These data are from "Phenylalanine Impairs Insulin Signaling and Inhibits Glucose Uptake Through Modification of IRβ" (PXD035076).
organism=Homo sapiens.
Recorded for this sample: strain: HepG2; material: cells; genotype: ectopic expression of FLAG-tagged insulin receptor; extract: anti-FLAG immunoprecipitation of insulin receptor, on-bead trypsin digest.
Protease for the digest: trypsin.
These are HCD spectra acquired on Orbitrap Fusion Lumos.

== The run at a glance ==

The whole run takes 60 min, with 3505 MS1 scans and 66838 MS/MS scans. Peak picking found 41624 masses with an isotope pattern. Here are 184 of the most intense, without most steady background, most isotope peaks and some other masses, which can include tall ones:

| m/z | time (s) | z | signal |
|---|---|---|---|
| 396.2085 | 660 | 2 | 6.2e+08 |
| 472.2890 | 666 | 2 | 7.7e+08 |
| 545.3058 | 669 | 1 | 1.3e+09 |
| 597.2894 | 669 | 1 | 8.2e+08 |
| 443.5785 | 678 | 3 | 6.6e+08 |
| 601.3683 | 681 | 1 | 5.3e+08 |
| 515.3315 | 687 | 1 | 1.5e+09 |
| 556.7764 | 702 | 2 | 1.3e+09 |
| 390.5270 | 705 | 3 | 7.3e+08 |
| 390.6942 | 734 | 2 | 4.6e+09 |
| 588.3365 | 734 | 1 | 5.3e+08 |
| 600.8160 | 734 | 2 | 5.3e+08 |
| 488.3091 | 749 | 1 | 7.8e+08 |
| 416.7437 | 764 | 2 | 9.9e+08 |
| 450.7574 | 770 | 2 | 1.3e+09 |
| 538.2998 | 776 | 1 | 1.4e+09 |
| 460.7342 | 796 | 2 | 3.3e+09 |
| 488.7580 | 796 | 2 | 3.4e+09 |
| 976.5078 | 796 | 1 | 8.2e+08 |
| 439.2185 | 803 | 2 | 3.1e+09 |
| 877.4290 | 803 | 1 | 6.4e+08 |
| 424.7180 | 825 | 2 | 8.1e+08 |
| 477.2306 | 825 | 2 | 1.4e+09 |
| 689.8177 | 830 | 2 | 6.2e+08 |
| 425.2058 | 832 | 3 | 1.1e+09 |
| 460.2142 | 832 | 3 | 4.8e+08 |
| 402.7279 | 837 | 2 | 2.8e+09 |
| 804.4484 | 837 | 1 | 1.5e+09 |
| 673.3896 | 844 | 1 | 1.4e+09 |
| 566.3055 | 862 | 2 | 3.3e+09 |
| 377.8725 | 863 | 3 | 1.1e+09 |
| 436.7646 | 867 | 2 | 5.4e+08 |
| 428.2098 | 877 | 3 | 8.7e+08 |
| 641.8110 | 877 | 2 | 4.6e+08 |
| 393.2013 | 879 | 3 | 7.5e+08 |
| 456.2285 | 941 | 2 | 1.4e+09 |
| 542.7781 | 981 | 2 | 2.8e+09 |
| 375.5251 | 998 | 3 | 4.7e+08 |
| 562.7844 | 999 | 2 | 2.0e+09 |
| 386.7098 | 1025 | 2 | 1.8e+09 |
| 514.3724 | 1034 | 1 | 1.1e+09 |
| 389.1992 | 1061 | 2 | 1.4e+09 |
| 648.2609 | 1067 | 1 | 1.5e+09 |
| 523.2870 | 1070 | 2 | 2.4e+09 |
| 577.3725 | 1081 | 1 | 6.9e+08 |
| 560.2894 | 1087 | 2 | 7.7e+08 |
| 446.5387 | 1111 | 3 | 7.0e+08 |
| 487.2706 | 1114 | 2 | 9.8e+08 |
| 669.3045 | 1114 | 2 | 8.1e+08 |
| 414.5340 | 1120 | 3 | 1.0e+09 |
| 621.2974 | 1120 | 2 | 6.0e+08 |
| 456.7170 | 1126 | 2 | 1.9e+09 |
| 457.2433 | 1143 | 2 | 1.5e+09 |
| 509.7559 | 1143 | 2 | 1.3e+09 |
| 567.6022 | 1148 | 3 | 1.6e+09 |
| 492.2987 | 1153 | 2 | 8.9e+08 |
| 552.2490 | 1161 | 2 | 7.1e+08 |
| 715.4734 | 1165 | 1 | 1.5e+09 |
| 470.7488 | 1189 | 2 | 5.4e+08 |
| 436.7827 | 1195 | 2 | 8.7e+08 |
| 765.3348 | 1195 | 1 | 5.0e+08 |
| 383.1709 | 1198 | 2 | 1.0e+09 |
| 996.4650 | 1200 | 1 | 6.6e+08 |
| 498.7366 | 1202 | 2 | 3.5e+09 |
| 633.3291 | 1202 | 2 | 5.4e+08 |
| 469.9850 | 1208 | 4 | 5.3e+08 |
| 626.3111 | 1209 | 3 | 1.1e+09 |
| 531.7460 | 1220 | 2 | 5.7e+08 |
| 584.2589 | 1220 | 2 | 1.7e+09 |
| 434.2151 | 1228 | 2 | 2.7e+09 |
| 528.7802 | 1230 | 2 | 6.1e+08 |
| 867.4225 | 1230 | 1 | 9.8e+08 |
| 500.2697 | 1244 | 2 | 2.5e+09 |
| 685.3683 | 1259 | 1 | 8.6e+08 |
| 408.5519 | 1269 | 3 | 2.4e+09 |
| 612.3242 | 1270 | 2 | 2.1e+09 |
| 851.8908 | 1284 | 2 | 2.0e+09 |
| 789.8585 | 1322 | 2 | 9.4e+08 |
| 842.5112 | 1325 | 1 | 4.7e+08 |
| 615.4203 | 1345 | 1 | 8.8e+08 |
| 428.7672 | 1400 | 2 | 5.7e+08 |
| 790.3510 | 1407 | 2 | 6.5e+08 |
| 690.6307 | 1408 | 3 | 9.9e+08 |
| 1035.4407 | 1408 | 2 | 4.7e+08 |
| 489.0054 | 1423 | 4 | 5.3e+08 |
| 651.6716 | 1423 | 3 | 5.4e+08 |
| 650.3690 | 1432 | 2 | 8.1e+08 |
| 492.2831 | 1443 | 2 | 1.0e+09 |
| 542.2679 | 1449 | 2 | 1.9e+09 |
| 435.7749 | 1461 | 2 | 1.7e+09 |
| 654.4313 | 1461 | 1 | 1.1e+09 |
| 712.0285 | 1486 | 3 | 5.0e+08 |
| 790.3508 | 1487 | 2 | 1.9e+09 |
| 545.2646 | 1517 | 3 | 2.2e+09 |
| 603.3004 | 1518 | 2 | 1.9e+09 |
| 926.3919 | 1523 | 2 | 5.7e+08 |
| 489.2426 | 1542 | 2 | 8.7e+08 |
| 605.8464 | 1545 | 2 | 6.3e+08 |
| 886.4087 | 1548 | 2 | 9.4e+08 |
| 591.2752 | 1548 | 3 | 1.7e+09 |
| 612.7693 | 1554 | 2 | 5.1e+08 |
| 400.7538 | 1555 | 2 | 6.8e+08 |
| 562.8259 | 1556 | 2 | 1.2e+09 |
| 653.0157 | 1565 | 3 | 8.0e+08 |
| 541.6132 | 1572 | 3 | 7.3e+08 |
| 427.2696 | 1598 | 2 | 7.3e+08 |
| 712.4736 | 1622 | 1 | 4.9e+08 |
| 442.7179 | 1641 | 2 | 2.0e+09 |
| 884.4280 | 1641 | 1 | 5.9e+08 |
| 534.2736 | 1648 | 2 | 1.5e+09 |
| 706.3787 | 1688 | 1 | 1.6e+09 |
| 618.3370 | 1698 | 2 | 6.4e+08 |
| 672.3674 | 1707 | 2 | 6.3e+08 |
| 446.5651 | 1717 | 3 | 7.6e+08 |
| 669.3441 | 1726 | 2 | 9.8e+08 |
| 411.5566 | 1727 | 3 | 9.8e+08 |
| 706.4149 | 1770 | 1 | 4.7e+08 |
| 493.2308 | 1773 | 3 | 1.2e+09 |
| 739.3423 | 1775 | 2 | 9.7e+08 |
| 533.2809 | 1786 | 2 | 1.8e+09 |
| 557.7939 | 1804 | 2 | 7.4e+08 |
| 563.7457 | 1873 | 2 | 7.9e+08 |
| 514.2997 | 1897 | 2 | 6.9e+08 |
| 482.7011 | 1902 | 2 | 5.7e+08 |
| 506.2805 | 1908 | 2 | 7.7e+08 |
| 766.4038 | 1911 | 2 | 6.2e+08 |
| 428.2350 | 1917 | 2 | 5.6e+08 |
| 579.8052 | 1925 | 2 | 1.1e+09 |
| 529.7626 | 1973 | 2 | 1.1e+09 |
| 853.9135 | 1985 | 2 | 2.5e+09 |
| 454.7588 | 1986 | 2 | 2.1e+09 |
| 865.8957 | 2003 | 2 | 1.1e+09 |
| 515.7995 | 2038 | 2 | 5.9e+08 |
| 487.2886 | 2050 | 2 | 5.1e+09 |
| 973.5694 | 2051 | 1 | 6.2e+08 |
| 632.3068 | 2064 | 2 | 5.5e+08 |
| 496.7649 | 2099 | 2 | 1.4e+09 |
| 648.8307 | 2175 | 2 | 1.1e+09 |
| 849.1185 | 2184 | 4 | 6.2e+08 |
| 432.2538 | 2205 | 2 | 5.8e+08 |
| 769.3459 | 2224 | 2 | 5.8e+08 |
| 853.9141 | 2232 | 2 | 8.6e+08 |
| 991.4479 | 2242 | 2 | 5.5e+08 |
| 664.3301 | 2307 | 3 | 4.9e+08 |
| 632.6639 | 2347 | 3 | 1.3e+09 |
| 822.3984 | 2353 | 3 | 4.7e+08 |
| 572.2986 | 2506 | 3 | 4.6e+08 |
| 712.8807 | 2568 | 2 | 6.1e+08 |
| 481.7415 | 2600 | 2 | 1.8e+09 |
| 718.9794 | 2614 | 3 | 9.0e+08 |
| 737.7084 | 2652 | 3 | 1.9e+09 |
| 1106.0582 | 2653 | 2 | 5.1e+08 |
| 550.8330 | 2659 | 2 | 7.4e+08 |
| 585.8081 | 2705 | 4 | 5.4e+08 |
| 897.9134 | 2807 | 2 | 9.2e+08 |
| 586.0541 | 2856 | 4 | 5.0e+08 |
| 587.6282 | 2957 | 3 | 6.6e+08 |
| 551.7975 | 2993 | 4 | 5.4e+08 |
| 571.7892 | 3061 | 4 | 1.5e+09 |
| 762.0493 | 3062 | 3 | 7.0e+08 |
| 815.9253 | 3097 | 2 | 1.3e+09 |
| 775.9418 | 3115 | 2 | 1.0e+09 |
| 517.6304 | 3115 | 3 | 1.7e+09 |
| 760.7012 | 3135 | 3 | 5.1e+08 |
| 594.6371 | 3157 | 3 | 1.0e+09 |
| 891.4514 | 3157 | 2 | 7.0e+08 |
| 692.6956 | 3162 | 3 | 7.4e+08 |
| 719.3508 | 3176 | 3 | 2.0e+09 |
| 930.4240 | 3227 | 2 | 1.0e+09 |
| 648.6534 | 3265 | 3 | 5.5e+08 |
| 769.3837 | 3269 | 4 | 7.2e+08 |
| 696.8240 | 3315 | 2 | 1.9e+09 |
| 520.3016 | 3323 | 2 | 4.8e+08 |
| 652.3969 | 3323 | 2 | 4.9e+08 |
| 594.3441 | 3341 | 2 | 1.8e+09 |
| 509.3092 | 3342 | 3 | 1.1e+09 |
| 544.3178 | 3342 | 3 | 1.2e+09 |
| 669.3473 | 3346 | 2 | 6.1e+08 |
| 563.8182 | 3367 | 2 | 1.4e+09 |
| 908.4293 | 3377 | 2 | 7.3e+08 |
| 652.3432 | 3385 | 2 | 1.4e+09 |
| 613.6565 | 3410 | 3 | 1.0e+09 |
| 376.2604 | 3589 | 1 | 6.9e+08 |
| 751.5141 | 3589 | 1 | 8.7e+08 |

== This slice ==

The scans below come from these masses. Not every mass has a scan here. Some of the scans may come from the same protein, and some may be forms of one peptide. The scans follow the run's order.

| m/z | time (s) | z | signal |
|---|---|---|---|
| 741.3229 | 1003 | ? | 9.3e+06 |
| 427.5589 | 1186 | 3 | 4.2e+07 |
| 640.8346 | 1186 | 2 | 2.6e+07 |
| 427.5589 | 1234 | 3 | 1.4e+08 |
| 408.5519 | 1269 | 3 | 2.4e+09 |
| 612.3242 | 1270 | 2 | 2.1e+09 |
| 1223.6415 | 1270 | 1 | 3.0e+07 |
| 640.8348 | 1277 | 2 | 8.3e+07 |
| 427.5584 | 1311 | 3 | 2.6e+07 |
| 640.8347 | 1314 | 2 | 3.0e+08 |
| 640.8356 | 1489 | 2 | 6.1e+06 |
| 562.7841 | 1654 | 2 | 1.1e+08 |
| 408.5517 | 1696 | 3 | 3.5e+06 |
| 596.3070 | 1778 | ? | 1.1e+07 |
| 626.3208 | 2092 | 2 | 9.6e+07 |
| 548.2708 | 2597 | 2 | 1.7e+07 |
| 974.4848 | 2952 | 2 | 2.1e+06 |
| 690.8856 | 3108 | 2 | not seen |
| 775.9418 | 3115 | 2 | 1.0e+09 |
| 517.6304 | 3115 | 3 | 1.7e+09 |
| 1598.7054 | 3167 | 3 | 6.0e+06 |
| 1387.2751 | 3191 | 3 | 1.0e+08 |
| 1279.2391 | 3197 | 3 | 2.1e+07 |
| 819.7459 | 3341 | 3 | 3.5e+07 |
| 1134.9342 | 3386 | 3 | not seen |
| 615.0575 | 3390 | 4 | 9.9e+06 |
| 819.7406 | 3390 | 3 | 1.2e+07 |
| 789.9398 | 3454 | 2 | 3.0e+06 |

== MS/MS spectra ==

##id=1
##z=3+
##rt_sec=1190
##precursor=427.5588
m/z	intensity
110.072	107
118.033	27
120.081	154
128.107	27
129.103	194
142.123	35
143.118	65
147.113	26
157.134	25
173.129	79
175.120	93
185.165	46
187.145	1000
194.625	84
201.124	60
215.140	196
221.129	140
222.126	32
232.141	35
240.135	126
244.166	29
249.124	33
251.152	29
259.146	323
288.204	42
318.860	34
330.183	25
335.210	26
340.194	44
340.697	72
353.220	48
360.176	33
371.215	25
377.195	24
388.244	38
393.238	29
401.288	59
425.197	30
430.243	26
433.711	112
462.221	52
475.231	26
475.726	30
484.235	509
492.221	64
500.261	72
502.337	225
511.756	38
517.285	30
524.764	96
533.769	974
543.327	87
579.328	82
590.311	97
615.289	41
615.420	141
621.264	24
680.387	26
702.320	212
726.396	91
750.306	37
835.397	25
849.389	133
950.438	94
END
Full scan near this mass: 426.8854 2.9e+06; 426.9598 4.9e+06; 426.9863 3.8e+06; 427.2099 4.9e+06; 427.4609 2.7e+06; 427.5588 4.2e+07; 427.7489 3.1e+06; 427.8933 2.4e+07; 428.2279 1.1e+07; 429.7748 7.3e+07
Identified fragments: none
Peptide call: no confident match

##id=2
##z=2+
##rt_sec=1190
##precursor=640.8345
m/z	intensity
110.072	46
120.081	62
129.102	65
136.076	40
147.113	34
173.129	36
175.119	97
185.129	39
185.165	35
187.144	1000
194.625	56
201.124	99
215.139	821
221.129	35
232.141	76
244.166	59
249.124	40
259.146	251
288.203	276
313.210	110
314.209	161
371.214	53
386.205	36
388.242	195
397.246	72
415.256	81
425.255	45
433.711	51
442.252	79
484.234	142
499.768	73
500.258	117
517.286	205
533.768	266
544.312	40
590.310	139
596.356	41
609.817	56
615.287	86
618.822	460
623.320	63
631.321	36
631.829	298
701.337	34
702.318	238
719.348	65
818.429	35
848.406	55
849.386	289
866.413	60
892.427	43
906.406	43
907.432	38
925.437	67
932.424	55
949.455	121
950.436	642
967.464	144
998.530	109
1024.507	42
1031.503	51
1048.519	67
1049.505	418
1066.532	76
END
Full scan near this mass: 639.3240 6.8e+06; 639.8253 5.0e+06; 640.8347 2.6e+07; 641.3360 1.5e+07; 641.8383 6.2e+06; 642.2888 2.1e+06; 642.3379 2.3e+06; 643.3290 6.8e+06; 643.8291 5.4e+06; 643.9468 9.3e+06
Identified fragments: none
Peptide call: no confident match

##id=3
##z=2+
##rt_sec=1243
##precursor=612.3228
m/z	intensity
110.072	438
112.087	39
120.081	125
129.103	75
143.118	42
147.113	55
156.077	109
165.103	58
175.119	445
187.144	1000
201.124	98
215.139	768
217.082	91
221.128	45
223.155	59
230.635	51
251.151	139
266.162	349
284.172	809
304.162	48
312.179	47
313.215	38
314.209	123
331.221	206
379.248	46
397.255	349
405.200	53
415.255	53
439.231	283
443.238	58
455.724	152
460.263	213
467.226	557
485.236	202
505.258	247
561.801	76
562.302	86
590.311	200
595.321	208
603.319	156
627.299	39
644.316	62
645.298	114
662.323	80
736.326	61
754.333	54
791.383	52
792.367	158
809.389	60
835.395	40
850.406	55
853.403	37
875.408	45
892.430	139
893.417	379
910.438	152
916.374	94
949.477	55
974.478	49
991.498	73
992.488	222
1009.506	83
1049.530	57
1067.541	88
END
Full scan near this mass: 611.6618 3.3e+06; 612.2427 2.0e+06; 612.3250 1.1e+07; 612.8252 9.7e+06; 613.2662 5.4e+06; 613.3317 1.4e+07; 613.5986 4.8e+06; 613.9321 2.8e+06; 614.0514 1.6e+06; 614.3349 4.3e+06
Identified fragments: 175.12 [y1 +R], 331.22 [y2 +R], 460.26 [y3 +E], 662.32 [y5 +SD], 809.39 [y6 +F], 405.20 [y6(2+)], 910.44 [y7 +T], 455.72 [y7(2+)], 1009.51 [y8 +V], 505.26 [y8(2+)], 561.80 [y9(2+) +L], 215.14 [b2 +TL], 314.21 [b3 +V], 415.26 [b4 +T], 1049.53 [b9], 443.24 [y3-17], 644.32 [y5-18], 645.30 [y5-17], 791.38 [y6-18], 792.37 [y6-17], 892.43 [y7-18], 991.50 [y8-18], 992.49 [y8-17], 875.41 [b8-18], 187.14 [a2], 603.32 [precursor-18(2+)], 201.12 [VT internal], 112.09 [Imm-R-17], 120.08 [Imm-F], 562.30 [y9(2+) isotope]
Peptide call: TLVTFSDERR - secure
From: Insulin receptor (INSR, P06213)

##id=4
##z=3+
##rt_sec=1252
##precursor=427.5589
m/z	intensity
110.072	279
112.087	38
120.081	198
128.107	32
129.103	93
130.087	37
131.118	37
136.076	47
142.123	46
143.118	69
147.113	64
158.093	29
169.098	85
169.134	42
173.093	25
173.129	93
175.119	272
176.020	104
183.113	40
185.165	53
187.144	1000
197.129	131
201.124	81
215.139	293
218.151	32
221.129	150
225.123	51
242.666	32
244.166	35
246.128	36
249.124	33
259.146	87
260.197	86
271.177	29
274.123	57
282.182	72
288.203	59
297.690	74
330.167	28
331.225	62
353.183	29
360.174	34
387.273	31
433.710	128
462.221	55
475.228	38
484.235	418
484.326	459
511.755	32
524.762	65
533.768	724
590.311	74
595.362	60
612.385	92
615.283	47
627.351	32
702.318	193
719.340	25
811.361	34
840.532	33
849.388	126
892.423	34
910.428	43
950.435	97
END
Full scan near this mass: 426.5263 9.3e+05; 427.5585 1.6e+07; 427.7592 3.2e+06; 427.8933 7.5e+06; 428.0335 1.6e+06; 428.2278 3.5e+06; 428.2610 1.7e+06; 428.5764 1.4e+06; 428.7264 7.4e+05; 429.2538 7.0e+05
Compared with scan 3, the neutral mass is about 57.02 Da heavier. Shared peaks include that scan's b2 and y1. Moved by the same mass, divided by the ion's charge: scan 3's y5 to 719.34, y6(2+) to 433.71, y7(2+) to 484.24, y8(2+) to 533.77, y9(2+) to 590.31.
Identified fragments: 175.12 [y1 +R], 259.15 [y3(2+) +E[Carbamidomethyl]R], 719.34 [y5 +SD], 360.17 [y5(2+)], 433.71 [y6(2+) +F], 484.24 [y7(2+) +T], 533.77 [y8(2+) +V], 590.31 [y9(2+) +L], 215.14 [b2 +TL], 158.09 [y1-17], 615.28 [y4-17], 702.32 [y5-17], 849.39 [y6-17], 475.23 [y7-18(2+)], 524.76 [y8-18(2+)], 197.13 [b2-18], 187.14 [a2], 173.13 [VT-28 internal], 183.11 [VT-18 internal], 201.12 [VT internal], 221.13 [TF-28 internal], 249.12 [TF internal], 112.09 [Imm-R-17], 120.08 [Imm-F]
Peptide call: TLVTFSDE[Carbamidomethyl]RR - uncertain; alternatively TLVTFSD[Carbamidomethyl]ERR - outside chance
From: Insulin receptor (INSR, P06213), if the peptide is right

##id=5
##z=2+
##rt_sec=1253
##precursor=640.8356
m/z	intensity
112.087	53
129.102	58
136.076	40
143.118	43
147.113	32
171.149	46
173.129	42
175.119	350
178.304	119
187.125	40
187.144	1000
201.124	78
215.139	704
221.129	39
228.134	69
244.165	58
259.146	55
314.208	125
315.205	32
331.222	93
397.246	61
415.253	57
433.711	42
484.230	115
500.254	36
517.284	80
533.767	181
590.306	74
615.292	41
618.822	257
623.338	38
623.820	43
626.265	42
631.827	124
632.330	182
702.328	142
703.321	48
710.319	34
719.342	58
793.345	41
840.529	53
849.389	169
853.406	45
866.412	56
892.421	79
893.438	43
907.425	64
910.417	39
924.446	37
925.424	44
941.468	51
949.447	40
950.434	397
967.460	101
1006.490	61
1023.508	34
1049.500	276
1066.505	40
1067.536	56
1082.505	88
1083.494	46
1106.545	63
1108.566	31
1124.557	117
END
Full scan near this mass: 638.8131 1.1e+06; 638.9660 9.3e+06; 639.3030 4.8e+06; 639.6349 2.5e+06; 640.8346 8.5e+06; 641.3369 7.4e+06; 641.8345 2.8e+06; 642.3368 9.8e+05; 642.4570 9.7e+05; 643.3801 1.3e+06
Compared with scan 3, the neutral mass is about 57.03 Da heavier. Recurring here: that scan's b2, b3, b4, y1 and y2. Moved by the same mass, divided by the ion's charge: scan 3's b9 to 1106.55, y3 to 517.28, y5 to 719.34, y6 to 866.41, y6(2+) to 433.71.
Identified fragments: 175.12 [y1 +R], 331.22 [y2 +R], 517.28 [y3 +E[Carbamidomethyl]], 719.34 [y5 +SD], 866.41 [y6 +F], 433.71 [y6(2+)], 967.46 [y7 +T], 484.23 [y7(2+)], 533.77 [y8(2+) +V], 590.31 [y9(2+) +L], 215.14 [b2 +TL], 314.21 [b3 +V], 415.25 [b4 +T], 950.43 [b8], 1106.55 [b9 +R], 500.25 [y3-17], 615.29 [y4-17], 849.39 [y6-17], 949.45 [y7-18], 1049.50 [y8-17], 397.25 [b4-18], 187.14 [a2], 631.83 [precursor-18(2+)], 173.13 [VT-28 internal], 201.12 [VT internal], 112.09 [Imm-R-17], 632.33 [precursor-18(2+) isotope]
Peptide call: TLVTFSDE[Carbamidomethyl]RR - favoured
From: Insulin receptor (INSR, P06213), if the peptide is right

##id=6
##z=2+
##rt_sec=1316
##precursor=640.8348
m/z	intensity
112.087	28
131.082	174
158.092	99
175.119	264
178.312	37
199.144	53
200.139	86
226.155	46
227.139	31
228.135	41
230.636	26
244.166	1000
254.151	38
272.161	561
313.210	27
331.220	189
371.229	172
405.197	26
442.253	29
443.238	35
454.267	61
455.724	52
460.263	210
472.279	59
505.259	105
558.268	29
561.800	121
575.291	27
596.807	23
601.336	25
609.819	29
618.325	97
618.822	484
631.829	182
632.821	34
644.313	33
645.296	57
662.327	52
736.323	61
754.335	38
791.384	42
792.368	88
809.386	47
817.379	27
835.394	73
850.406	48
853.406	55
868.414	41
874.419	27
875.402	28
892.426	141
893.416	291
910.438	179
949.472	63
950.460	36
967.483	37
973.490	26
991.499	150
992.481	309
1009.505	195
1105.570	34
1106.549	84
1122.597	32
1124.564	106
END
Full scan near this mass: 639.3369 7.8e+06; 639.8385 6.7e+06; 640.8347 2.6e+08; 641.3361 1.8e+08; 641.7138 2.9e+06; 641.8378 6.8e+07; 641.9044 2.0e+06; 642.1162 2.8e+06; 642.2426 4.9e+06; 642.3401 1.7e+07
Compared with scan 3, the neutral mass is about 57.02 Da heavier. The peaks in common include scan 3's y5, y6, y6(2+), y7, y7(2+), y8, y8(2+) and y9(2+). Shifted by that mass: scan 3's b2 to 272.16, b3 to 371.23, b4 to 472.28, b9 to 1106.55.
Identified fragments: 175.12 [y1 +R], 331.22 [y2 +R], 460.26 [y3 +E], 575.29 [y4 +D], 662.33 [y5 +S], 809.39 [y6 +F], 405.20 [y6(2+)], 910.44 [y7 +T], 455.72 [y7(2+)], 1009.51 [y8 +V], 505.26 [y8(2+)], 1122.60 [y9 +L], 561.80 [y9(2+)], 272.16 [b2 +[Carbamidomethyl]-TL], 371.23 [b3 +V], 472.28 [b4 +T], 950.46 [b8], 1106.55 [b9 +R], 158.09 [y1-17], 313.21 [y2-18], 442.25 [y3-18], 443.24 [y3-17], 558.27 [y4-17], 644.31 [y5-18], 645.30 [y5-17], 791.38 [y6-18], 792.37 [y6-17], 892.43 [y7-18], 893.42 [y7-17], 991.50 [y8-18], 992.48 [y8-17], 1105.57 [y9-17], 254.15 [b2-18], 454.27 [b4-18], 601.34 [b5-18], 131.08 [a1], 244.17 [a2], 631.83 [precursor-18(2+)], 112.09 [Imm-R-17]
Peptide call: [Carbamidomethyl]-TLVTFSDERR - probable
From: Insulin receptor (INSR, P06213)

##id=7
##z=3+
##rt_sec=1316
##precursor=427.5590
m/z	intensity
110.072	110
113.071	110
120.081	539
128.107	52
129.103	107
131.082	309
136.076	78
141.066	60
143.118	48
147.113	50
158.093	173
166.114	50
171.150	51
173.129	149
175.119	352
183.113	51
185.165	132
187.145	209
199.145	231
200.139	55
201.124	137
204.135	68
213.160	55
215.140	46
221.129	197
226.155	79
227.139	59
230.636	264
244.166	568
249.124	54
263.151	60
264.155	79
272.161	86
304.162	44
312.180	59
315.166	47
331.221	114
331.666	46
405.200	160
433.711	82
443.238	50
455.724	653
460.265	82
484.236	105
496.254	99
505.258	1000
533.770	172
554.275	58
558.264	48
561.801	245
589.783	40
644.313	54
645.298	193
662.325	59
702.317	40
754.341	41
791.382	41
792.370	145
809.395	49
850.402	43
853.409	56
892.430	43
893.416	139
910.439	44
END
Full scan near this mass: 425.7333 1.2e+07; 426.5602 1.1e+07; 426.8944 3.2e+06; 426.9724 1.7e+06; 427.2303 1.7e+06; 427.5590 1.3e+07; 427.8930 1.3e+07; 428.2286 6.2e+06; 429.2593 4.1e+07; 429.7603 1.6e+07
The same neutral mass as scan 6, at another charge and at about the same time. Recurring here: that scan's y3, y5, y6, y6(2+), y7, y7(2+), y8(2+) and y9(2+).
Identified fragments: 175.12 [y1 +R], 331.22 [y2 +R], 166.11 [y2(2+)], 460.27 [y3 +E], 230.64 [y3(2+)], 662.33 [y5 +SD], 331.67 [y5(2+)], 809.40 [y6 +F], 405.20 [y6(2+)], 910.44 [y7 +T], 455.72 [y7(2+)], 505.26 [y8(2+) +V], 561.80 [y9(2+) +L], 272.16 [b2 +[Carbamidomethyl]-TL], 158.09 [y1-17], 443.24 [y3-17], 558.26 [y4-17], 644.31 [y5-18], 645.30 [y5-17], 791.38 [y6-18], 792.37 [y6-17], 892.43 [y7-18], 893.42 [y7-17], 496.25 [y8-18(2+)], 131.08 [a1], 244.17 [a2], 173.13 [VT-28 internal], 183.11 [VT-18 internal], 185.17 [LV-28 internal], 201.12 [VT internal], 213.16 [LV internal], 221.13 [TF-28 internal], 249.12 [TF internal], 120.08 [Imm-F]
Peptide call: [Carbamidomethyl]-TLVTFSDERR - probable
From: Insulin receptor (INSR, P06213)

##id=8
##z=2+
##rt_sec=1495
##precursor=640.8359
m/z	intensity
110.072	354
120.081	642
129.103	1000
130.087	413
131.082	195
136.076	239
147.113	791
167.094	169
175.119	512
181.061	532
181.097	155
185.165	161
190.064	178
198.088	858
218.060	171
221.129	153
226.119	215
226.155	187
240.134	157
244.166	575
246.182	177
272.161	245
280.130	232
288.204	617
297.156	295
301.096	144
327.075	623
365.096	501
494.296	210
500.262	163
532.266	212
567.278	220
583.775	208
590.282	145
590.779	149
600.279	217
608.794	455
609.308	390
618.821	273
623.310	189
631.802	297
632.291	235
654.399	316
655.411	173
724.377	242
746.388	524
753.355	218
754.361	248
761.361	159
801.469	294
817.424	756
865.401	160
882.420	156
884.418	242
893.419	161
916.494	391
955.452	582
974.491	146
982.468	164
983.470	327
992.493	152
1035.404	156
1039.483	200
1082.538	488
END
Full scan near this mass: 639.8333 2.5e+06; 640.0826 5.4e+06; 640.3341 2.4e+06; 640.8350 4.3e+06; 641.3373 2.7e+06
Identified fragments: none
Peptide call: unidentified

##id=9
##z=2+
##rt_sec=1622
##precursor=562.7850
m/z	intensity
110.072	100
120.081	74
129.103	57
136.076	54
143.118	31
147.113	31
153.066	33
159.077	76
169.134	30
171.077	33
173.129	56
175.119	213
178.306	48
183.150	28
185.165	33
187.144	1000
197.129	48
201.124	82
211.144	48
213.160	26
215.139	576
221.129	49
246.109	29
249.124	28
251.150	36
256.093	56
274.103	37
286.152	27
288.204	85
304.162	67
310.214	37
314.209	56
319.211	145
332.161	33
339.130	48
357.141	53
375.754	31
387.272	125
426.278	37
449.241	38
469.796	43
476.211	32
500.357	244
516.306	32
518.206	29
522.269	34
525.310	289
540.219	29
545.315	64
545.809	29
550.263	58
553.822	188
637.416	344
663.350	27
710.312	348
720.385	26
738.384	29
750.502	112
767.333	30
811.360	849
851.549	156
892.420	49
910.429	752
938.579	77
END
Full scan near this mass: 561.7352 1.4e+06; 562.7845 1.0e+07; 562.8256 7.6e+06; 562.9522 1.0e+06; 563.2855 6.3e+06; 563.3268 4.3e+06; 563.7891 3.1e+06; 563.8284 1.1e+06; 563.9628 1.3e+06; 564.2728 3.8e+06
Relative to scan 3, this peptide measures about 99.08 Da lighter. Recurring here: scan 3's b2, b3 and y1. Moved by the same mass: scan 3's y6 to 710.31 (y5 here), y7 to 811.36 (y6 here), y8 to 910.43 (y7 here).
Identified fragments: 175.12 [y1 +R], 304.16 [y2 +E], 476.21 [y3 +D[Carbamidomethyl]], 710.31 [y5 +FS], 811.36 [y6 +T], 910.43 [y7 +V], 215.14 [b2 +TL], 314.21 [b3 +V], 286.15 [y2-18], 892.42 [y7-18], 197.13 [b2-18], 187.14 [a2], 173.13 [VT-28 internal], 185.17 [LV-28 internal], 201.12 [VT internal], 213.16 [LV internal], 221.13 [TF-28 internal], 249.12 [TF internal], 120.08 [Imm-F]
Peptide call: TLVTFSD[Carbamidomethyl]ER - favoured
From: Insulin receptor (INSR, P06213), if the peptide is right

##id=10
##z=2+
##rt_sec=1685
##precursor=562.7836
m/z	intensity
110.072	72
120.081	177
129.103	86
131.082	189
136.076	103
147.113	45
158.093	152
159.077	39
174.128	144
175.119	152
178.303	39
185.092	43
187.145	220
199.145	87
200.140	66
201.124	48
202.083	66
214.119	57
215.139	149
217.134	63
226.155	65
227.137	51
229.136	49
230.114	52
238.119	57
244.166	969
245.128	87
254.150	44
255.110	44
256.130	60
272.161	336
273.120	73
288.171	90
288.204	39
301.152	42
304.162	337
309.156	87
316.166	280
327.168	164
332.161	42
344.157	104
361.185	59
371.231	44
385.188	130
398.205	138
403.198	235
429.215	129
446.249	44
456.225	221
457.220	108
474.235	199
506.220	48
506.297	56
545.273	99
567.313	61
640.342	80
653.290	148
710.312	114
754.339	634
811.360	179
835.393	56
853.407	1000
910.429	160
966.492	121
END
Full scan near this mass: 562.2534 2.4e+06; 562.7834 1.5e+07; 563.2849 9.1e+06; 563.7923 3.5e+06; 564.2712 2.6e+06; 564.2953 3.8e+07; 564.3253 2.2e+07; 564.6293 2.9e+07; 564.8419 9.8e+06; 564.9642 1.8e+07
Compared with scan 6, this peptide measures about 156.10 Da lighter. The peaks in common include scan 6's b2, b3 and y1. Moved by the same mass: scan 6's y3 to 304.16 (y2 here), y5 to 506.22 (y4 here), y6 to 653.29 (y5 here), y7 to 754.34 (y6 here), y8 to 853.41 (y7 here).
Identified fragments: 175.12 [y1 +R], 304.16 [y2 +E], 506.22 [y4 +SD], 653.29 [y5 +F], 754.34 [y6 +T], 853.41 [y7 +V], 966.49 [y8 +L], 159.08 [b1 +[Carbamidomethyl]-T], 272.16 [b2 +L], 371.23 [b3 +V], 158.09 [y1-17], 835.39 [y7-18], 254.15 [b2-18], 131.08 [a1], 244.17 [a2], 201.12 [VT internal], 120.08 [Imm-F]
Peptide call: [Carbamidomethyl]-TLVTFSDER - probable
From: Insulin receptor (INSR, P06213)

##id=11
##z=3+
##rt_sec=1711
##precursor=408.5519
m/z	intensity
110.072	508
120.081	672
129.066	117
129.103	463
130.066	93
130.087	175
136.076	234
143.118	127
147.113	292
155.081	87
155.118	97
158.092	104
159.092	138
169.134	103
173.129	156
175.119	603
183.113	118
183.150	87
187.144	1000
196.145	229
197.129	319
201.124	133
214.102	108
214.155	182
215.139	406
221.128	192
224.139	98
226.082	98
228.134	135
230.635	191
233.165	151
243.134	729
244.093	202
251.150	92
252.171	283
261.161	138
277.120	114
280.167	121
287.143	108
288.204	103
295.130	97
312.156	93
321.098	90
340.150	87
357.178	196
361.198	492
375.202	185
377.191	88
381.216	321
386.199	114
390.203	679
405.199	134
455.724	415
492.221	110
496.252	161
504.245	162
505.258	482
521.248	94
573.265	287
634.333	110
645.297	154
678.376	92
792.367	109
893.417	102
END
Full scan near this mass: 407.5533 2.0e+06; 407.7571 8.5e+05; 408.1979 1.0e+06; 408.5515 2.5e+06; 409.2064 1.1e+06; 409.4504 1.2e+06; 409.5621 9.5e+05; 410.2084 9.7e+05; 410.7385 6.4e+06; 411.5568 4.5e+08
Same neutral mass as scan 3, at another charge, but 8 min later. The peaks in common include that scan's b2, y1, y6(2+), y7(2+) and y8(2+).
Identified fragments: 175.12 [y1 +R], 230.64 [y3(2+) +ER], 405.20 [y6(2+) +FSD], 455.72 [y7(2+) +T], 505.26 [y8(2+) +V], 215.14 [b2 +TL], 158.09 [y1-17], 645.30 [y5-17], 792.37 [y6-17], 496.25 [y8-18(2+)], 197.13 [b2-18], 187.14 [a2], 120.08 [Imm-F]
Peptide call: TLVTFSDERR - secure
From: Insulin receptor (INSR, P06213)

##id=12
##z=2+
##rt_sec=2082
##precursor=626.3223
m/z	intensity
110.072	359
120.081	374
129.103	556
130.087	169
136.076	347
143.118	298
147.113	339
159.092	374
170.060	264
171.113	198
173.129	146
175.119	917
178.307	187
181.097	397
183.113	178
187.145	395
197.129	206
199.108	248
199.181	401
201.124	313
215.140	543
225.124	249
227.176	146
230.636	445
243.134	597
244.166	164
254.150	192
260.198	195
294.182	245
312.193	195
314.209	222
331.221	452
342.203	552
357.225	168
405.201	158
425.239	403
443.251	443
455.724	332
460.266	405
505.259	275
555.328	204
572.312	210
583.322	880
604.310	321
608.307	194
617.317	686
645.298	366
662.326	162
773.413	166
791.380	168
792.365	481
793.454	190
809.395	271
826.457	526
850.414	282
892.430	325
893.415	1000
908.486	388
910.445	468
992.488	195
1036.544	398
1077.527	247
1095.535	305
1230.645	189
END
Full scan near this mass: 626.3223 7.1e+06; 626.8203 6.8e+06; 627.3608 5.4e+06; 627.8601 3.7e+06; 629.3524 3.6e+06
Against scan 11, the neutral mass is about 28.00 Da heavier. The peaks in common include that scan's y1, y6(2+), y7(2+) and y8(2+). Shifted by that mass: that scan's b2 to 243.13.
Identified fragments: 175.12 [y1 +R], 331.22 [y2 +R], 460.27 [y3 +E], 662.33 [y5 +SD], 809.40 [y6 +F], 405.20 [y6(2+)], 910.45 [y7 +T], 455.72 [y7(2+)], 505.26 [y8(2+) +V], 243.13 [b2 +[Formyl]-TL], 342.20 [b3 +V], 443.25 [b4 +T], 1077.53 [b9], 645.30 [y5-17], 791.38 [y6-18], 892.43 [y7-18], 893.42 [y7-17], 992.49 [y8-17], 225.12 [b2-18], 425.24 [b4-18], 572.31 [b5-18], 215.14 [a2], 314.21 [a3], 617.32 [precursor-18(2+)], 173.13 [VT-28 internal], 183.11 [VT-18 internal], 201.12 [VT internal], 120.08 [Imm-F]
Peptide call: [Formyl]-TLVTFSDERR - probable
From: Insulin receptor (INSR, P06213)

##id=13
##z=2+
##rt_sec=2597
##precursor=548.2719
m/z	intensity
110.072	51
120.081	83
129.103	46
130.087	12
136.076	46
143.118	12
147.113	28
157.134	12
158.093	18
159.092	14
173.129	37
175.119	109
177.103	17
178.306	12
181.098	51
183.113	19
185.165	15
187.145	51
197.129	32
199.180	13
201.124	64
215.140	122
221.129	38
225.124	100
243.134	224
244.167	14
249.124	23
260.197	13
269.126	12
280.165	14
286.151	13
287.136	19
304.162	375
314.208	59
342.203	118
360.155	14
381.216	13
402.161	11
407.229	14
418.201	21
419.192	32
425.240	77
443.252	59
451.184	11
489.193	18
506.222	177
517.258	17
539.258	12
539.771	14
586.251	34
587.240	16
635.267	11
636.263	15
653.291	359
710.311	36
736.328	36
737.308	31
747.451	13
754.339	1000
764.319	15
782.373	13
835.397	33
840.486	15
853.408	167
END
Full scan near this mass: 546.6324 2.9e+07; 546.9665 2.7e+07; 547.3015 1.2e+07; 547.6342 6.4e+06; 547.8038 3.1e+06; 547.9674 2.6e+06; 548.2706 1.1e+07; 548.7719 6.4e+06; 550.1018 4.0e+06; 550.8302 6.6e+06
Against scan 10, the neutral mass is about 29.02 Da lighter. Recurring here: scan 10's y1, y2, y4, y5, y6 and y7. Moved by the same mass: scan 10's b2 to 243.13, b3 to 342.20.
Identified fragments: 175.12 [y1 +R], 304.16 [y2 +E], 419.19 [y3 +D], 506.22 [y4 +S], 653.29 [y5 +F], 754.34 [y6 +T], 853.41 [y7 +V], 243.13 [b2 +[Formyl]-TL], 342.20 [b3 +V], 443.25 [b4 +T], 158.09 [y1-17], 286.15 [y2-18], 287.14 [y2-17], 402.16 [y3-17], 489.19 [y4-17], 636.26 [y5-17], 736.33 [y6-18], 737.31 [y6-17], 835.40 [y7-18], 418.20 [y7-18(2+)], 225.12 [b2-18], 425.24 [b4-18], 215.14 [a2], 314.21 [a3], 173.13 [VT-28 internal], 183.11 [VT-18 internal], 201.12 [VT internal], 221.13 [TF-28 internal], 249.12 [TF internal], 451.18 [TFSD internal], 120.08 [Imm-F]
Peptide call: [Formyl]-TLVTFSDER - probable
From: Insulin receptor (INSR, P06213)

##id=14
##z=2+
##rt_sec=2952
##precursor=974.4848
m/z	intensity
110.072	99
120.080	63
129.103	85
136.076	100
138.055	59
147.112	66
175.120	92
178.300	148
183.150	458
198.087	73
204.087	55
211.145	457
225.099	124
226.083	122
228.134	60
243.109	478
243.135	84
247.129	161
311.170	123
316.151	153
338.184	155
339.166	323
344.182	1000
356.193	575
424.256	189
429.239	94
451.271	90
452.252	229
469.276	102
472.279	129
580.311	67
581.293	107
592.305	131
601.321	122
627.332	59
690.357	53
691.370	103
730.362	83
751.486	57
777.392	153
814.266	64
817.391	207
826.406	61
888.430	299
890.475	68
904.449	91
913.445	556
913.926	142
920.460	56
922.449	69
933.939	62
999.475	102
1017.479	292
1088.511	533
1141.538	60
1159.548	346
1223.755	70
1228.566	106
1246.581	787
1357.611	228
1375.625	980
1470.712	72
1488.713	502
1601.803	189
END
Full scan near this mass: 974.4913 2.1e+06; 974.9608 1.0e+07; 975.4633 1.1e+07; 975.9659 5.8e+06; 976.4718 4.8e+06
Identified fragments: 247.13 [y2 +LD], 344.18 [y3 +P], 627.33 [y6 +PSV], 913.45 [y9 +ATN], 316.15 [b3 +SDI], 429.24 [b4 +I], 592.31 [b5 +Y], 691.37 [b6 +V], 920.46 [b8 +QT], 1017.48 [b9-18], 1088.51 [b10-18], 1488.71 [b14-17], 136.08 [Imm-Y]
Peptide call: SDIIYVQTDATNPSVPLD - secure
From: Insulin receptor (INSR, P06213)

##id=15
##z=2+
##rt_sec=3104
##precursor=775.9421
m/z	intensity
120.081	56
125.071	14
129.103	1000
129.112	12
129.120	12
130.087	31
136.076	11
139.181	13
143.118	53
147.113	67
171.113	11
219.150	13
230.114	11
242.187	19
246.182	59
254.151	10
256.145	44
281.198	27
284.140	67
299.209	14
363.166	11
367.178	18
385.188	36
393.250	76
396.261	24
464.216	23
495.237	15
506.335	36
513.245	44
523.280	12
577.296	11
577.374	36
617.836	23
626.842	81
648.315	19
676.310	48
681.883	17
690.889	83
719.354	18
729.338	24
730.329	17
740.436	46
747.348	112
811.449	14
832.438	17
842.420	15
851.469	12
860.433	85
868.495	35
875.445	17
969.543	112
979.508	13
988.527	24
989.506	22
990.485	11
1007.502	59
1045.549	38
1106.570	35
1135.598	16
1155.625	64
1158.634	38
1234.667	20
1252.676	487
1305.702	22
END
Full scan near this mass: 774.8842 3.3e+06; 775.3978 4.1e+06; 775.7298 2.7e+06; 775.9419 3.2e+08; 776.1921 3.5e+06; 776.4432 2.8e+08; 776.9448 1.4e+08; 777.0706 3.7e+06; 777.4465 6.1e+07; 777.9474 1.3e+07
Identified fragments: 147.11 [y1 +K], 246.18 [y2 +V], 393.25 [y3 +F], 506.34 [y4 +I], 577.37 [y5 +A], 740.44 [y6 +Y], 868.50 [y7 +Q], 969.54 [y8 +T], 1155.63 [y9 +W], 1252.68 [y10 +P], 626.84 [y10(2+)], 690.89 [y11(2+) +K], 171.11 [b2 +GL], 299.21 [b3 +K], 396.26 [b4 +P], 811.45 [b7 +WTQ], 1045.55 [b9 +YA], 523.28 [b9(2+)], 1158.63 [b10 +I], 1305.70 [b11 +F], 129.10 [y1-18], 130.09 [y1-17], 851.47 [y7-17], 1234.67 [y10-18], 617.84 [y10-18(2+)], 681.88 [y11-18(2+)], 281.20 [b3-18], 143.12 [a2], 230.11 [TQ internal], 242.19 [LK internal], 256.15 [PW-28 internal], 284.14 [PW internal], 363.17 [QYA internal], 367.18 [PWT-18 internal], 385.19 [PWT internal], 464.22 [TQYA internal], 513.25 [PWTQ internal], 676.31 [PWTQY internal], 747.35 [PWTQYA internal], 120.08 [Imm-F], 136.08 [Imm-Y]
Peptide call: GLKPWTQYAIFVK - secure
From: Insulin receptor (INSR, P06213)

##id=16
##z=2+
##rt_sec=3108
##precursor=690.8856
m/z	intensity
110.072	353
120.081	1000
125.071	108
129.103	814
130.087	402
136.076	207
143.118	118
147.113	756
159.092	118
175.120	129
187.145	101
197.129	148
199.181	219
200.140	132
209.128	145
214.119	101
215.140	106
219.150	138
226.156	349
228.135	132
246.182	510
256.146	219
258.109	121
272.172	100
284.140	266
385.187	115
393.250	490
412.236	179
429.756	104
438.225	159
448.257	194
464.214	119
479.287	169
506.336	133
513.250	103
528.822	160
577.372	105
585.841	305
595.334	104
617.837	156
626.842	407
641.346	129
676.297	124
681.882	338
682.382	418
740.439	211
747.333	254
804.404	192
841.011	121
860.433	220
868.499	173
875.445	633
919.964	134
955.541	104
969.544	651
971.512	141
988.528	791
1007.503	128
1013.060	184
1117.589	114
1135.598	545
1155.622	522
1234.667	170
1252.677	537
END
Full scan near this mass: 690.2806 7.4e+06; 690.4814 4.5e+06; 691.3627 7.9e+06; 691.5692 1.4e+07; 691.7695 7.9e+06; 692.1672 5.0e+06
Compared with scan 15, this peptide measures about 170.11 Da lighter. Shared peaks include that scan's y4, y5, y6, y7, y8, y9, y10 and y10(2+). Moved by the same mass, divided by the ion's charge: scan 15's b7 to 641.35 (b5 here), b9 to 875.45 (b7 here), b9(2+) to 438.23 (b7(2+) here), b10 to 988.53 (b8 here), b11 to 1135.60 (b9 here).
Identified fragments: 147.11 [y1 +K], 246.18 [y2 +V], 393.25 [y3 +F], 506.34 [y4 +I], 577.37 [y5 +A], 740.44 [y6 +Y], 868.50 [y7 +Q], 969.54 [y8 +T], 1155.62 [y9 +W], 1252.68 [y10 +P], 626.84 [y10(2+)], 226.16 [b2 +KP], 412.24 [b3 +W], 641.35 [b5 +TQ], 804.40 [b6 +Y], 875.45 [b7 +A], 438.23 [b7(2+)], 988.53 [b8 +I], 1135.60 [b9 +F], 1234.67 [b10 +V], 617.84 [b10(2+)], 129.10 [y1-18], 130.09 [y1-17], 209.13 [b2-17], 1117.59 [b9-18], 681.88 [precursor-18(2+)], 682.38 [precursor-17(2+)], 256.15 [PW-28 internal], 284.14 [PW internal], 385.19 [PWT internal], 464.21 [TQYA internal], 513.25 [PWTQ internal], 120.08 [Imm-F], 136.08 [Imm-Y], 159.09 [Imm-W]
Peptide call: KPWTQYAIFVK - secure
From: Insulin receptor (INSR, P06213)

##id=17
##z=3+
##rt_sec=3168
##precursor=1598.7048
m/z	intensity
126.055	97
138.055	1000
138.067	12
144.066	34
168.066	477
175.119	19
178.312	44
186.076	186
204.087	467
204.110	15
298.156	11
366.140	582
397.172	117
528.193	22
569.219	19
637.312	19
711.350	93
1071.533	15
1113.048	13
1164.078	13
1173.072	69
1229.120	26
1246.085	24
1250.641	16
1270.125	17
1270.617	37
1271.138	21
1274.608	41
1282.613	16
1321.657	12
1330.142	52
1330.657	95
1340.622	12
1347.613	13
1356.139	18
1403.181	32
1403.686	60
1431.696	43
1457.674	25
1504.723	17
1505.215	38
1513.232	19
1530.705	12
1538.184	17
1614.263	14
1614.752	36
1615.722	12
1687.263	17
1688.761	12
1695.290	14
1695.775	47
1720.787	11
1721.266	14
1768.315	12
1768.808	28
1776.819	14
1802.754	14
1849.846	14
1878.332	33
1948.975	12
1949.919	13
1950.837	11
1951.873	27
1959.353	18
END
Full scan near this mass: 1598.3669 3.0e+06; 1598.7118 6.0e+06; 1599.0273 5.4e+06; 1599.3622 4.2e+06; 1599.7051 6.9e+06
Identified fragments: 175.12 [y1 +R], 637.31 [y4 +FWE], 1250.64 [y9], 1071.53 [y18(2+)], 711.35 [b6], 298.16 [b2-17], 1948.98 [b17-18], 138.06 [HexNAc fragment], 144.07 [HexNAc fragment], 168.07 [HexNAc-2H2O], 186.08 [HexNAc-H2O], 204.09 [HexNAc], 366.14 [HexHexNAc], 528.19 [Hex2HexNAc], 1330.14 [Y1(2+)], 1403.18 [Y1+Fuc(2+)], 1431.70 [Y2(2+)], 1504.72 [Y2+Fuc(2+)], 397.17 [PPSD internal], 1403.69 [Y1+Fuc(2+) isotope], 1505.22 [Y2+Fuc(2+) isotope]
Peptide call: WKPPSDPNGN[Glycan:HexNAc6Hex6Fuc1]ITHYLVFWER picked at isotope +1 - probable
From: Insulin receptor (INSR, P06213)

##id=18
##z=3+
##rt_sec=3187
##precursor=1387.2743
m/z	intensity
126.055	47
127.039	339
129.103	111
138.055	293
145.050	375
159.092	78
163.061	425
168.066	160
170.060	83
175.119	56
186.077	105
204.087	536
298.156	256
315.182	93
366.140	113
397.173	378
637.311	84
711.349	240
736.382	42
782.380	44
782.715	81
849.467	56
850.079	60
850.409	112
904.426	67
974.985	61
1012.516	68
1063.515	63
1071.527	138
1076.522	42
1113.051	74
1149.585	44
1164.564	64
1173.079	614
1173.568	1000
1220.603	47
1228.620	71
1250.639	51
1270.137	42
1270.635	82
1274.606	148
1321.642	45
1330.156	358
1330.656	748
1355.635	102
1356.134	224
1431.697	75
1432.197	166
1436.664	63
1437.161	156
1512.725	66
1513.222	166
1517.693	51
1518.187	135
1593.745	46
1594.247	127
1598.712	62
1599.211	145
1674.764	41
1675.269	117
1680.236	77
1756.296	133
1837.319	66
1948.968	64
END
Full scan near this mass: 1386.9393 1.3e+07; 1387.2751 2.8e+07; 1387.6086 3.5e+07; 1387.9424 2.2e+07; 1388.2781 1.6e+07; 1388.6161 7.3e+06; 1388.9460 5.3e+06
Identified fragments: 175.12 [y1 +R], 637.31 [y4 +FWE], 736.38 [y5 +V], 849.47 [y6 +L], 1149.59 [y8 +HY], 1250.64 [y9 +T], 1071.53 [y18(2+)], 315.18 [b2 +WK], 711.35 [b6], 298.16 [b2-17], 904.43 [b8-18], 1948.97 [b17-18], 974.99 [b17-18(2+)], 138.06 [HexNAc fragment], 168.07 [HexNAc-2H2O], 186.08 [HexNAc-H2O], 204.09 [HexNAc], 366.14 [HexHexNAc], 1228.62 [Y0(2+)], 1330.16 [Y1(2+)], 1431.70 [Y2(2+)], 1512.73 [Y3(2+)], 1593.75 [Y4(2+)], 1674.76 [Y5(2+)], 397.17 [PPSD internal], 159.09 [Imm-W], 1330.66 [Y1(2+) isotope], 1432.20 [Y2(2+) isotope], 1513.22 [Y3(2+) isotope], 1594.25 [Y4(2+) isotope], 1675.27 [Y5(2+) isotope]
Peptide call: WKPPSDPNGN[Glycan:HexNAc2Hex8]ITHYLVFWER picked at isotope +1 - probable
From: Insulin receptor (INSR, P06213)

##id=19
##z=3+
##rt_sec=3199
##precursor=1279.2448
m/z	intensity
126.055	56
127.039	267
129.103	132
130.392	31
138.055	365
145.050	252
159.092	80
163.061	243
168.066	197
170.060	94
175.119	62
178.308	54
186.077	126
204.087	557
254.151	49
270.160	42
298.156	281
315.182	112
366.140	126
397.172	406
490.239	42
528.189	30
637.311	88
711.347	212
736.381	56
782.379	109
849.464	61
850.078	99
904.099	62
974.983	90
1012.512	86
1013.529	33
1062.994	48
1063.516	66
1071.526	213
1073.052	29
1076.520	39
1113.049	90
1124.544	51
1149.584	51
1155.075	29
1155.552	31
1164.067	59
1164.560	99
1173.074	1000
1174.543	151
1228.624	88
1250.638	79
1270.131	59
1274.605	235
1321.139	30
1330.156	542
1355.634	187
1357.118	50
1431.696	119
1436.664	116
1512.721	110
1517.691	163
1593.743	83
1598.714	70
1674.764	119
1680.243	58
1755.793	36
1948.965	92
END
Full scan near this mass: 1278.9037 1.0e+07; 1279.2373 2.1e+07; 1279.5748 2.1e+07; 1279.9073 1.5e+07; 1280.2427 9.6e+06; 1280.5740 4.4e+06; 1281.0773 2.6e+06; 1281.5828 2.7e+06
Identified fragments: 175.12 [y1 +R], 490.24 [y3 +WE], 637.31 [y4 +F], 736.38 [y5 +V], 849.46 [y6 +L], 1149.58 [y8 +HY], 1250.64 [y9 +T], 1071.53 [y18(2+)], 315.18 [b2 +WK], 711.35 [b6], 298.16 [b2-17], 1948.97 [b17-18], 974.98 [b17-18(2+)], 138.06 [HexNAc fragment], 168.07 [HexNAc-2H2O], 186.08 [HexNAc-H2O], 204.09 [HexNAc], 366.14 [HexHexNAc], 528.19 [Hex2HexNAc], 1228.62 [Y0(2+)], 1330.16 [Y1(2+)], 1431.70 [Y2(2+)], 1512.72 [Y3(2+)], 1593.74 [Y4(2+)], 1674.76 [Y5(2+)], 397.17 [PPSD internal], 159.09 [Imm-W]
Peptide call: WKPPSDPNGN[Glycan:HexNAc2Hex6]ITHYLVFWER picked at isotope +1 - probable
From: Insulin receptor (INSR, P06213)

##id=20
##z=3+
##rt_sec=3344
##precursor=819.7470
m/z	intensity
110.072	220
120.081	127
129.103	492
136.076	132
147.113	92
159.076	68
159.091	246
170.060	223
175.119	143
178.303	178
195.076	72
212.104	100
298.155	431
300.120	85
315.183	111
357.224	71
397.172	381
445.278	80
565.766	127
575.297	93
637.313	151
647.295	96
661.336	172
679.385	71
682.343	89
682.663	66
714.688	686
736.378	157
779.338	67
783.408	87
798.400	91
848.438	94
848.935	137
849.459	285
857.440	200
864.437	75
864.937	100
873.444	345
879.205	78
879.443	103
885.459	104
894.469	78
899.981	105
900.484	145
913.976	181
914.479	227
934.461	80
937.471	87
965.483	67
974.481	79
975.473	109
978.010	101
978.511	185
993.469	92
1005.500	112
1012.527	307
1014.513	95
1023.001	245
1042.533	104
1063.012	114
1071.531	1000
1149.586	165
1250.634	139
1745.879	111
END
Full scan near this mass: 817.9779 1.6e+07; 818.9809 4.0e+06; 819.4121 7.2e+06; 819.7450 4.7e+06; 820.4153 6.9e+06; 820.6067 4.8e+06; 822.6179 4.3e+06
Identified fragments: 175.12 [y1 +R], 637.31 [y4 +FWE], 736.38 [y5 +V], 849.46 [y6 +L], 1012.53 [y7 +Y], 1149.59 [y8 +H], 575.30 [y8(2+)], 1250.63 [y9 +T], 1745.88 [y14], 873.44 [y14(2+)], 974.48 [y16(2+) +SD], 1023.00 [y17(2+) +P], 1071.53 [y18(2+) +P], 714.69 [y18(3+)], 315.18 [b2 +WK], 864.44 [y14-18(2+)], 864.94 [y14-17(2+)], 1063.01 [y18-17(2+)], 298.16 [b2-17], 212.10 [PN internal], 300.12 [PSD internal], 397.17 [PPSD internal], 110.07 [Imm-H], 120.08 [Imm-F], 136.08 [Imm-Y], 159.09 [Imm-W]
Peptide call: WKPPSDPNGNITHYLVFWER picked at isotope +1 - secure
From: Insulin receptor (INSR, P06213)

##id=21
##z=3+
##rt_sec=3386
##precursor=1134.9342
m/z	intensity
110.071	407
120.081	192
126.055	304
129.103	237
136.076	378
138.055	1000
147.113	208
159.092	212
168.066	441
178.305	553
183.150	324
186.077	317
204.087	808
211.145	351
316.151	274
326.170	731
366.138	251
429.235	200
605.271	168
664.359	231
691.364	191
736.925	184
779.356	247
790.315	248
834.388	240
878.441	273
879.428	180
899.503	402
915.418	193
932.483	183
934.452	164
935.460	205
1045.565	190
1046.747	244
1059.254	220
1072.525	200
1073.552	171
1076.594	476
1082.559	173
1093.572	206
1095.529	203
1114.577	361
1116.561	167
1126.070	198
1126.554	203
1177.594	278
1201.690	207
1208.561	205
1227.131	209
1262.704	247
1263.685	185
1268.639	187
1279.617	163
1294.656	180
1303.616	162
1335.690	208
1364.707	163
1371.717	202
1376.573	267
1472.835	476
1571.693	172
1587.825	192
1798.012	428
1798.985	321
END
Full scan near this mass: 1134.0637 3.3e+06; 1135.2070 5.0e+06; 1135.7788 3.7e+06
Identified fragments: 147.11 [y1 +K], 1076.59 [y10], 1262.70 [y12 +SV], 1472.84 [y14 +PI], 736.93 [y14(2+)], 1798.01 [y17 +PLD], 899.50 [y17(2+)], 316.15 [b3 +SDI], 429.24 [b4 +I], 691.36 [b6 +YV], 129.10 [y1-18], 1303.62 [b12-18], 326.17 [PLD internal], 136.08 [Imm-Y]
Peptide call: SDIIYVQTDATNPSVPLDPISVSNSSSQIILK picked at isotope +1 - probable
From: Insulin receptor (INSR, P06213)

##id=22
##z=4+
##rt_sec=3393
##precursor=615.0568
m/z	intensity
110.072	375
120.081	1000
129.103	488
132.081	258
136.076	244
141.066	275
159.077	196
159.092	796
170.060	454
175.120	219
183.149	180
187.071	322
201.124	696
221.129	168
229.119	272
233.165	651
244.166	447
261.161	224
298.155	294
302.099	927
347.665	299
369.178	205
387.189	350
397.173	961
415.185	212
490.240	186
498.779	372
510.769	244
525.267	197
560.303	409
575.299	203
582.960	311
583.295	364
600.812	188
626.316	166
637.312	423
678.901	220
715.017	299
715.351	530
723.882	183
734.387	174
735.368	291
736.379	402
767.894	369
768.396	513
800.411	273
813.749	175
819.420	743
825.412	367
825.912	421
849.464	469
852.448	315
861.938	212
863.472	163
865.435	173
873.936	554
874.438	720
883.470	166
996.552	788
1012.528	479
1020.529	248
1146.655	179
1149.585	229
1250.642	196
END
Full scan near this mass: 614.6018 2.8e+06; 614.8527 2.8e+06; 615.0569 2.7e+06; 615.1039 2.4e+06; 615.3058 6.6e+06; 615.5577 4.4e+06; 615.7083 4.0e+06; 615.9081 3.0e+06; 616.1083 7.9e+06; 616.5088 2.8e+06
Identified fragments: 175.12 [y1 +R], 490.24 [y3 +WE], 637.31 [y4 +F], 736.38 [y5 +V], 849.46 [y6 +L], 1012.53 [y7 +Y], 1149.59 [y8 +H], 575.30 [y8(2+)], 1250.64 [y9 +T], 767.89 [y12(2+) +GNI], 825.41 [y13(2+) +N[Deamidated]], 873.94 [y14(2+) +P], 582.96 [y14(3+)], 715.02 [y18(3+)], 298.16 [b2-17], 347.67 [b6-17(2+)], 397.17 [PPSD internal], 110.07 [Imm-H], 120.08 [Imm-F], 136.08 [Imm-Y], 159.09 [Imm-W], 583.30 [y14(3+) isotope], 715.35 [y18(3+) isotope], 768.40 [y12(2+) isotope], 825.91 [y13(2+) isotope], 874.44 [y14(2+) isotope]
Peptide call: WKPPSDPN[Deamidated]GNITHYLVFWER - probable
From: Insulin receptor (INSR, P06213)

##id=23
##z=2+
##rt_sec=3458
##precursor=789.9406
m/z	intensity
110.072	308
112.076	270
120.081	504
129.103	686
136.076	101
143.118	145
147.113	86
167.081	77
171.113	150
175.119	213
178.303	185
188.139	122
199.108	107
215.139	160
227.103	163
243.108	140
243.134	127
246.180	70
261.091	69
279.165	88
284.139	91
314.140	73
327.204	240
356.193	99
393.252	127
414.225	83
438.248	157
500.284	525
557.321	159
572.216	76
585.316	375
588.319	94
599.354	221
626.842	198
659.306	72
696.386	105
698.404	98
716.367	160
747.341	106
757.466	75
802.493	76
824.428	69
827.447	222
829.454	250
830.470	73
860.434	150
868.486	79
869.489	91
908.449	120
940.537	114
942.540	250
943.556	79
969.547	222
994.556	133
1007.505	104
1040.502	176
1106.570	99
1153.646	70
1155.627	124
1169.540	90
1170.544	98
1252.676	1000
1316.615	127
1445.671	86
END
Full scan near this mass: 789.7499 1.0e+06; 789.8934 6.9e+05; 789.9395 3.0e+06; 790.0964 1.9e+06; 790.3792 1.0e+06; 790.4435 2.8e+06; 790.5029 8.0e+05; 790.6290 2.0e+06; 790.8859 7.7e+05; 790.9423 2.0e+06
Against scan 15, the neutral mass is about 28.00 Da heavier. Recurring here: scan 15's y1, y2, y3, y7, y8, y9, y10 and y10(2+). Shifted by that mass: that scan's b2 to 199.11, b3 to 327.20.
Identified fragments: 147.11 [y1 +K], 246.18 [y2 +V], 393.25 [y3 +F], 868.49 [y7], 969.55 [y8 +T], 1155.63 [y9 +W], 1252.68 [y10 +P], 626.84 [y10(2+)], 199.11 [b2 +[Formyl]-GL], 327.20 [b3 +K], 356.19 [b6(2+) +PWT], 129.10 [y1-18], 171.11 [a2], 120.08 [Imm-F], 136.08 [Imm-Y]
Peptide call: [Formyl]-GLKPWTQYAIFVK - favoured
From: Insulin receptor (INSR, P06213), if the peptide is right

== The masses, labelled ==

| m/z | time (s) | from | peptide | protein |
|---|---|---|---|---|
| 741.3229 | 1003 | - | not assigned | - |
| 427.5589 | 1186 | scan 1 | not assigned | - |
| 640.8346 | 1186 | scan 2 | not assigned | - |
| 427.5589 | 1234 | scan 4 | TLVTFSDE[Carbamidomethyl]RR (uncertain) | INSR, if the peptide is right |
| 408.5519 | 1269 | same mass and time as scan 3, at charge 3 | TLVTFSDERR | INSR |
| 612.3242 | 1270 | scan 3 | TLVTFSDERR | INSR |
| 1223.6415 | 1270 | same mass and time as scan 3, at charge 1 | TLVTFSDERR | INSR |
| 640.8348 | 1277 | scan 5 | TLVTFSDE[Carbamidomethyl]RR (uncertain) | INSR, if the peptide is right |
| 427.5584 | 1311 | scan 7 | [Carbamidomethyl]-TLVTFSDERR | INSR |
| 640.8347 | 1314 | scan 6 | [Carbamidomethyl]-TLVTFSDERR | INSR |
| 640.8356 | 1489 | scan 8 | not assigned | - |
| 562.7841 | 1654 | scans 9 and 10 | [Carbamidomethyl]-TLVTFSDER | INSR |
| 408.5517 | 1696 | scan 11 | TLVTFSDERR | INSR |
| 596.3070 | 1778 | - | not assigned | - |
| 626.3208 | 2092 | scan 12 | [Formyl]-TLVTFSDERR | INSR |
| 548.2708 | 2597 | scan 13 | [Formyl]-TLVTFSDER | INSR |
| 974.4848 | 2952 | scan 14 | SDIIYVQTDATNPSVPLD | INSR |
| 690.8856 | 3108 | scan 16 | KPWTQYAIFVK | INSR |
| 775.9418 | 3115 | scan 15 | GLKPWTQYAIFVK | INSR |
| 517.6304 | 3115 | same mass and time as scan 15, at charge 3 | GLKPWTQYAIFVK | INSR |
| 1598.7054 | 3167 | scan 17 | WKPPSDPNGN[Glycan:HexNAc6Hex6Fuc1]ITHYLVFWER picked at isotope +1 | INSR |
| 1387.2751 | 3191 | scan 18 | WKPPSDPNGN[Glycan:HexNAc2Hex8]ITHYLVFWER picked at isotope +1 | INSR |
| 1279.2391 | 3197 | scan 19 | WKPPSDPNGN[Glycan:HexNAc2Hex6]ITHYLVFWER picked at isotope +1 | INSR |
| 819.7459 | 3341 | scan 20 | WKPPSDPNGNITHYLVFWER picked at isotope +1 | INSR |
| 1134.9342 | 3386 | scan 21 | SDIIYVQTDATNPSVPLDPISVSNSSSQIILK picked at isotope +1 | INSR |
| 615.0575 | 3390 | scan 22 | WKPPSDPN[Deamidated]GNITHYLVFWER | INSR |
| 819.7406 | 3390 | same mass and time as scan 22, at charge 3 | WKPPSDPN[Deamidated]GNITHYLVFWER | INSR |
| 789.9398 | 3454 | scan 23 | [Formyl]-GLKPWTQYAIFVK (uncertain) | INSR, if the peptide is right |

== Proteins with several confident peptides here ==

- Scans 3, 6, 7, 10, 11, 12, 13, 14, 15, 16, 17, 18, 19, 20, 21 and 22: 7 peptides of Insulin receptor (INSR, P06213). These scans cover residues 582-604 and 610-661 of its 1382 residues. Scans 4, 5, 9 and 23 may belong here too.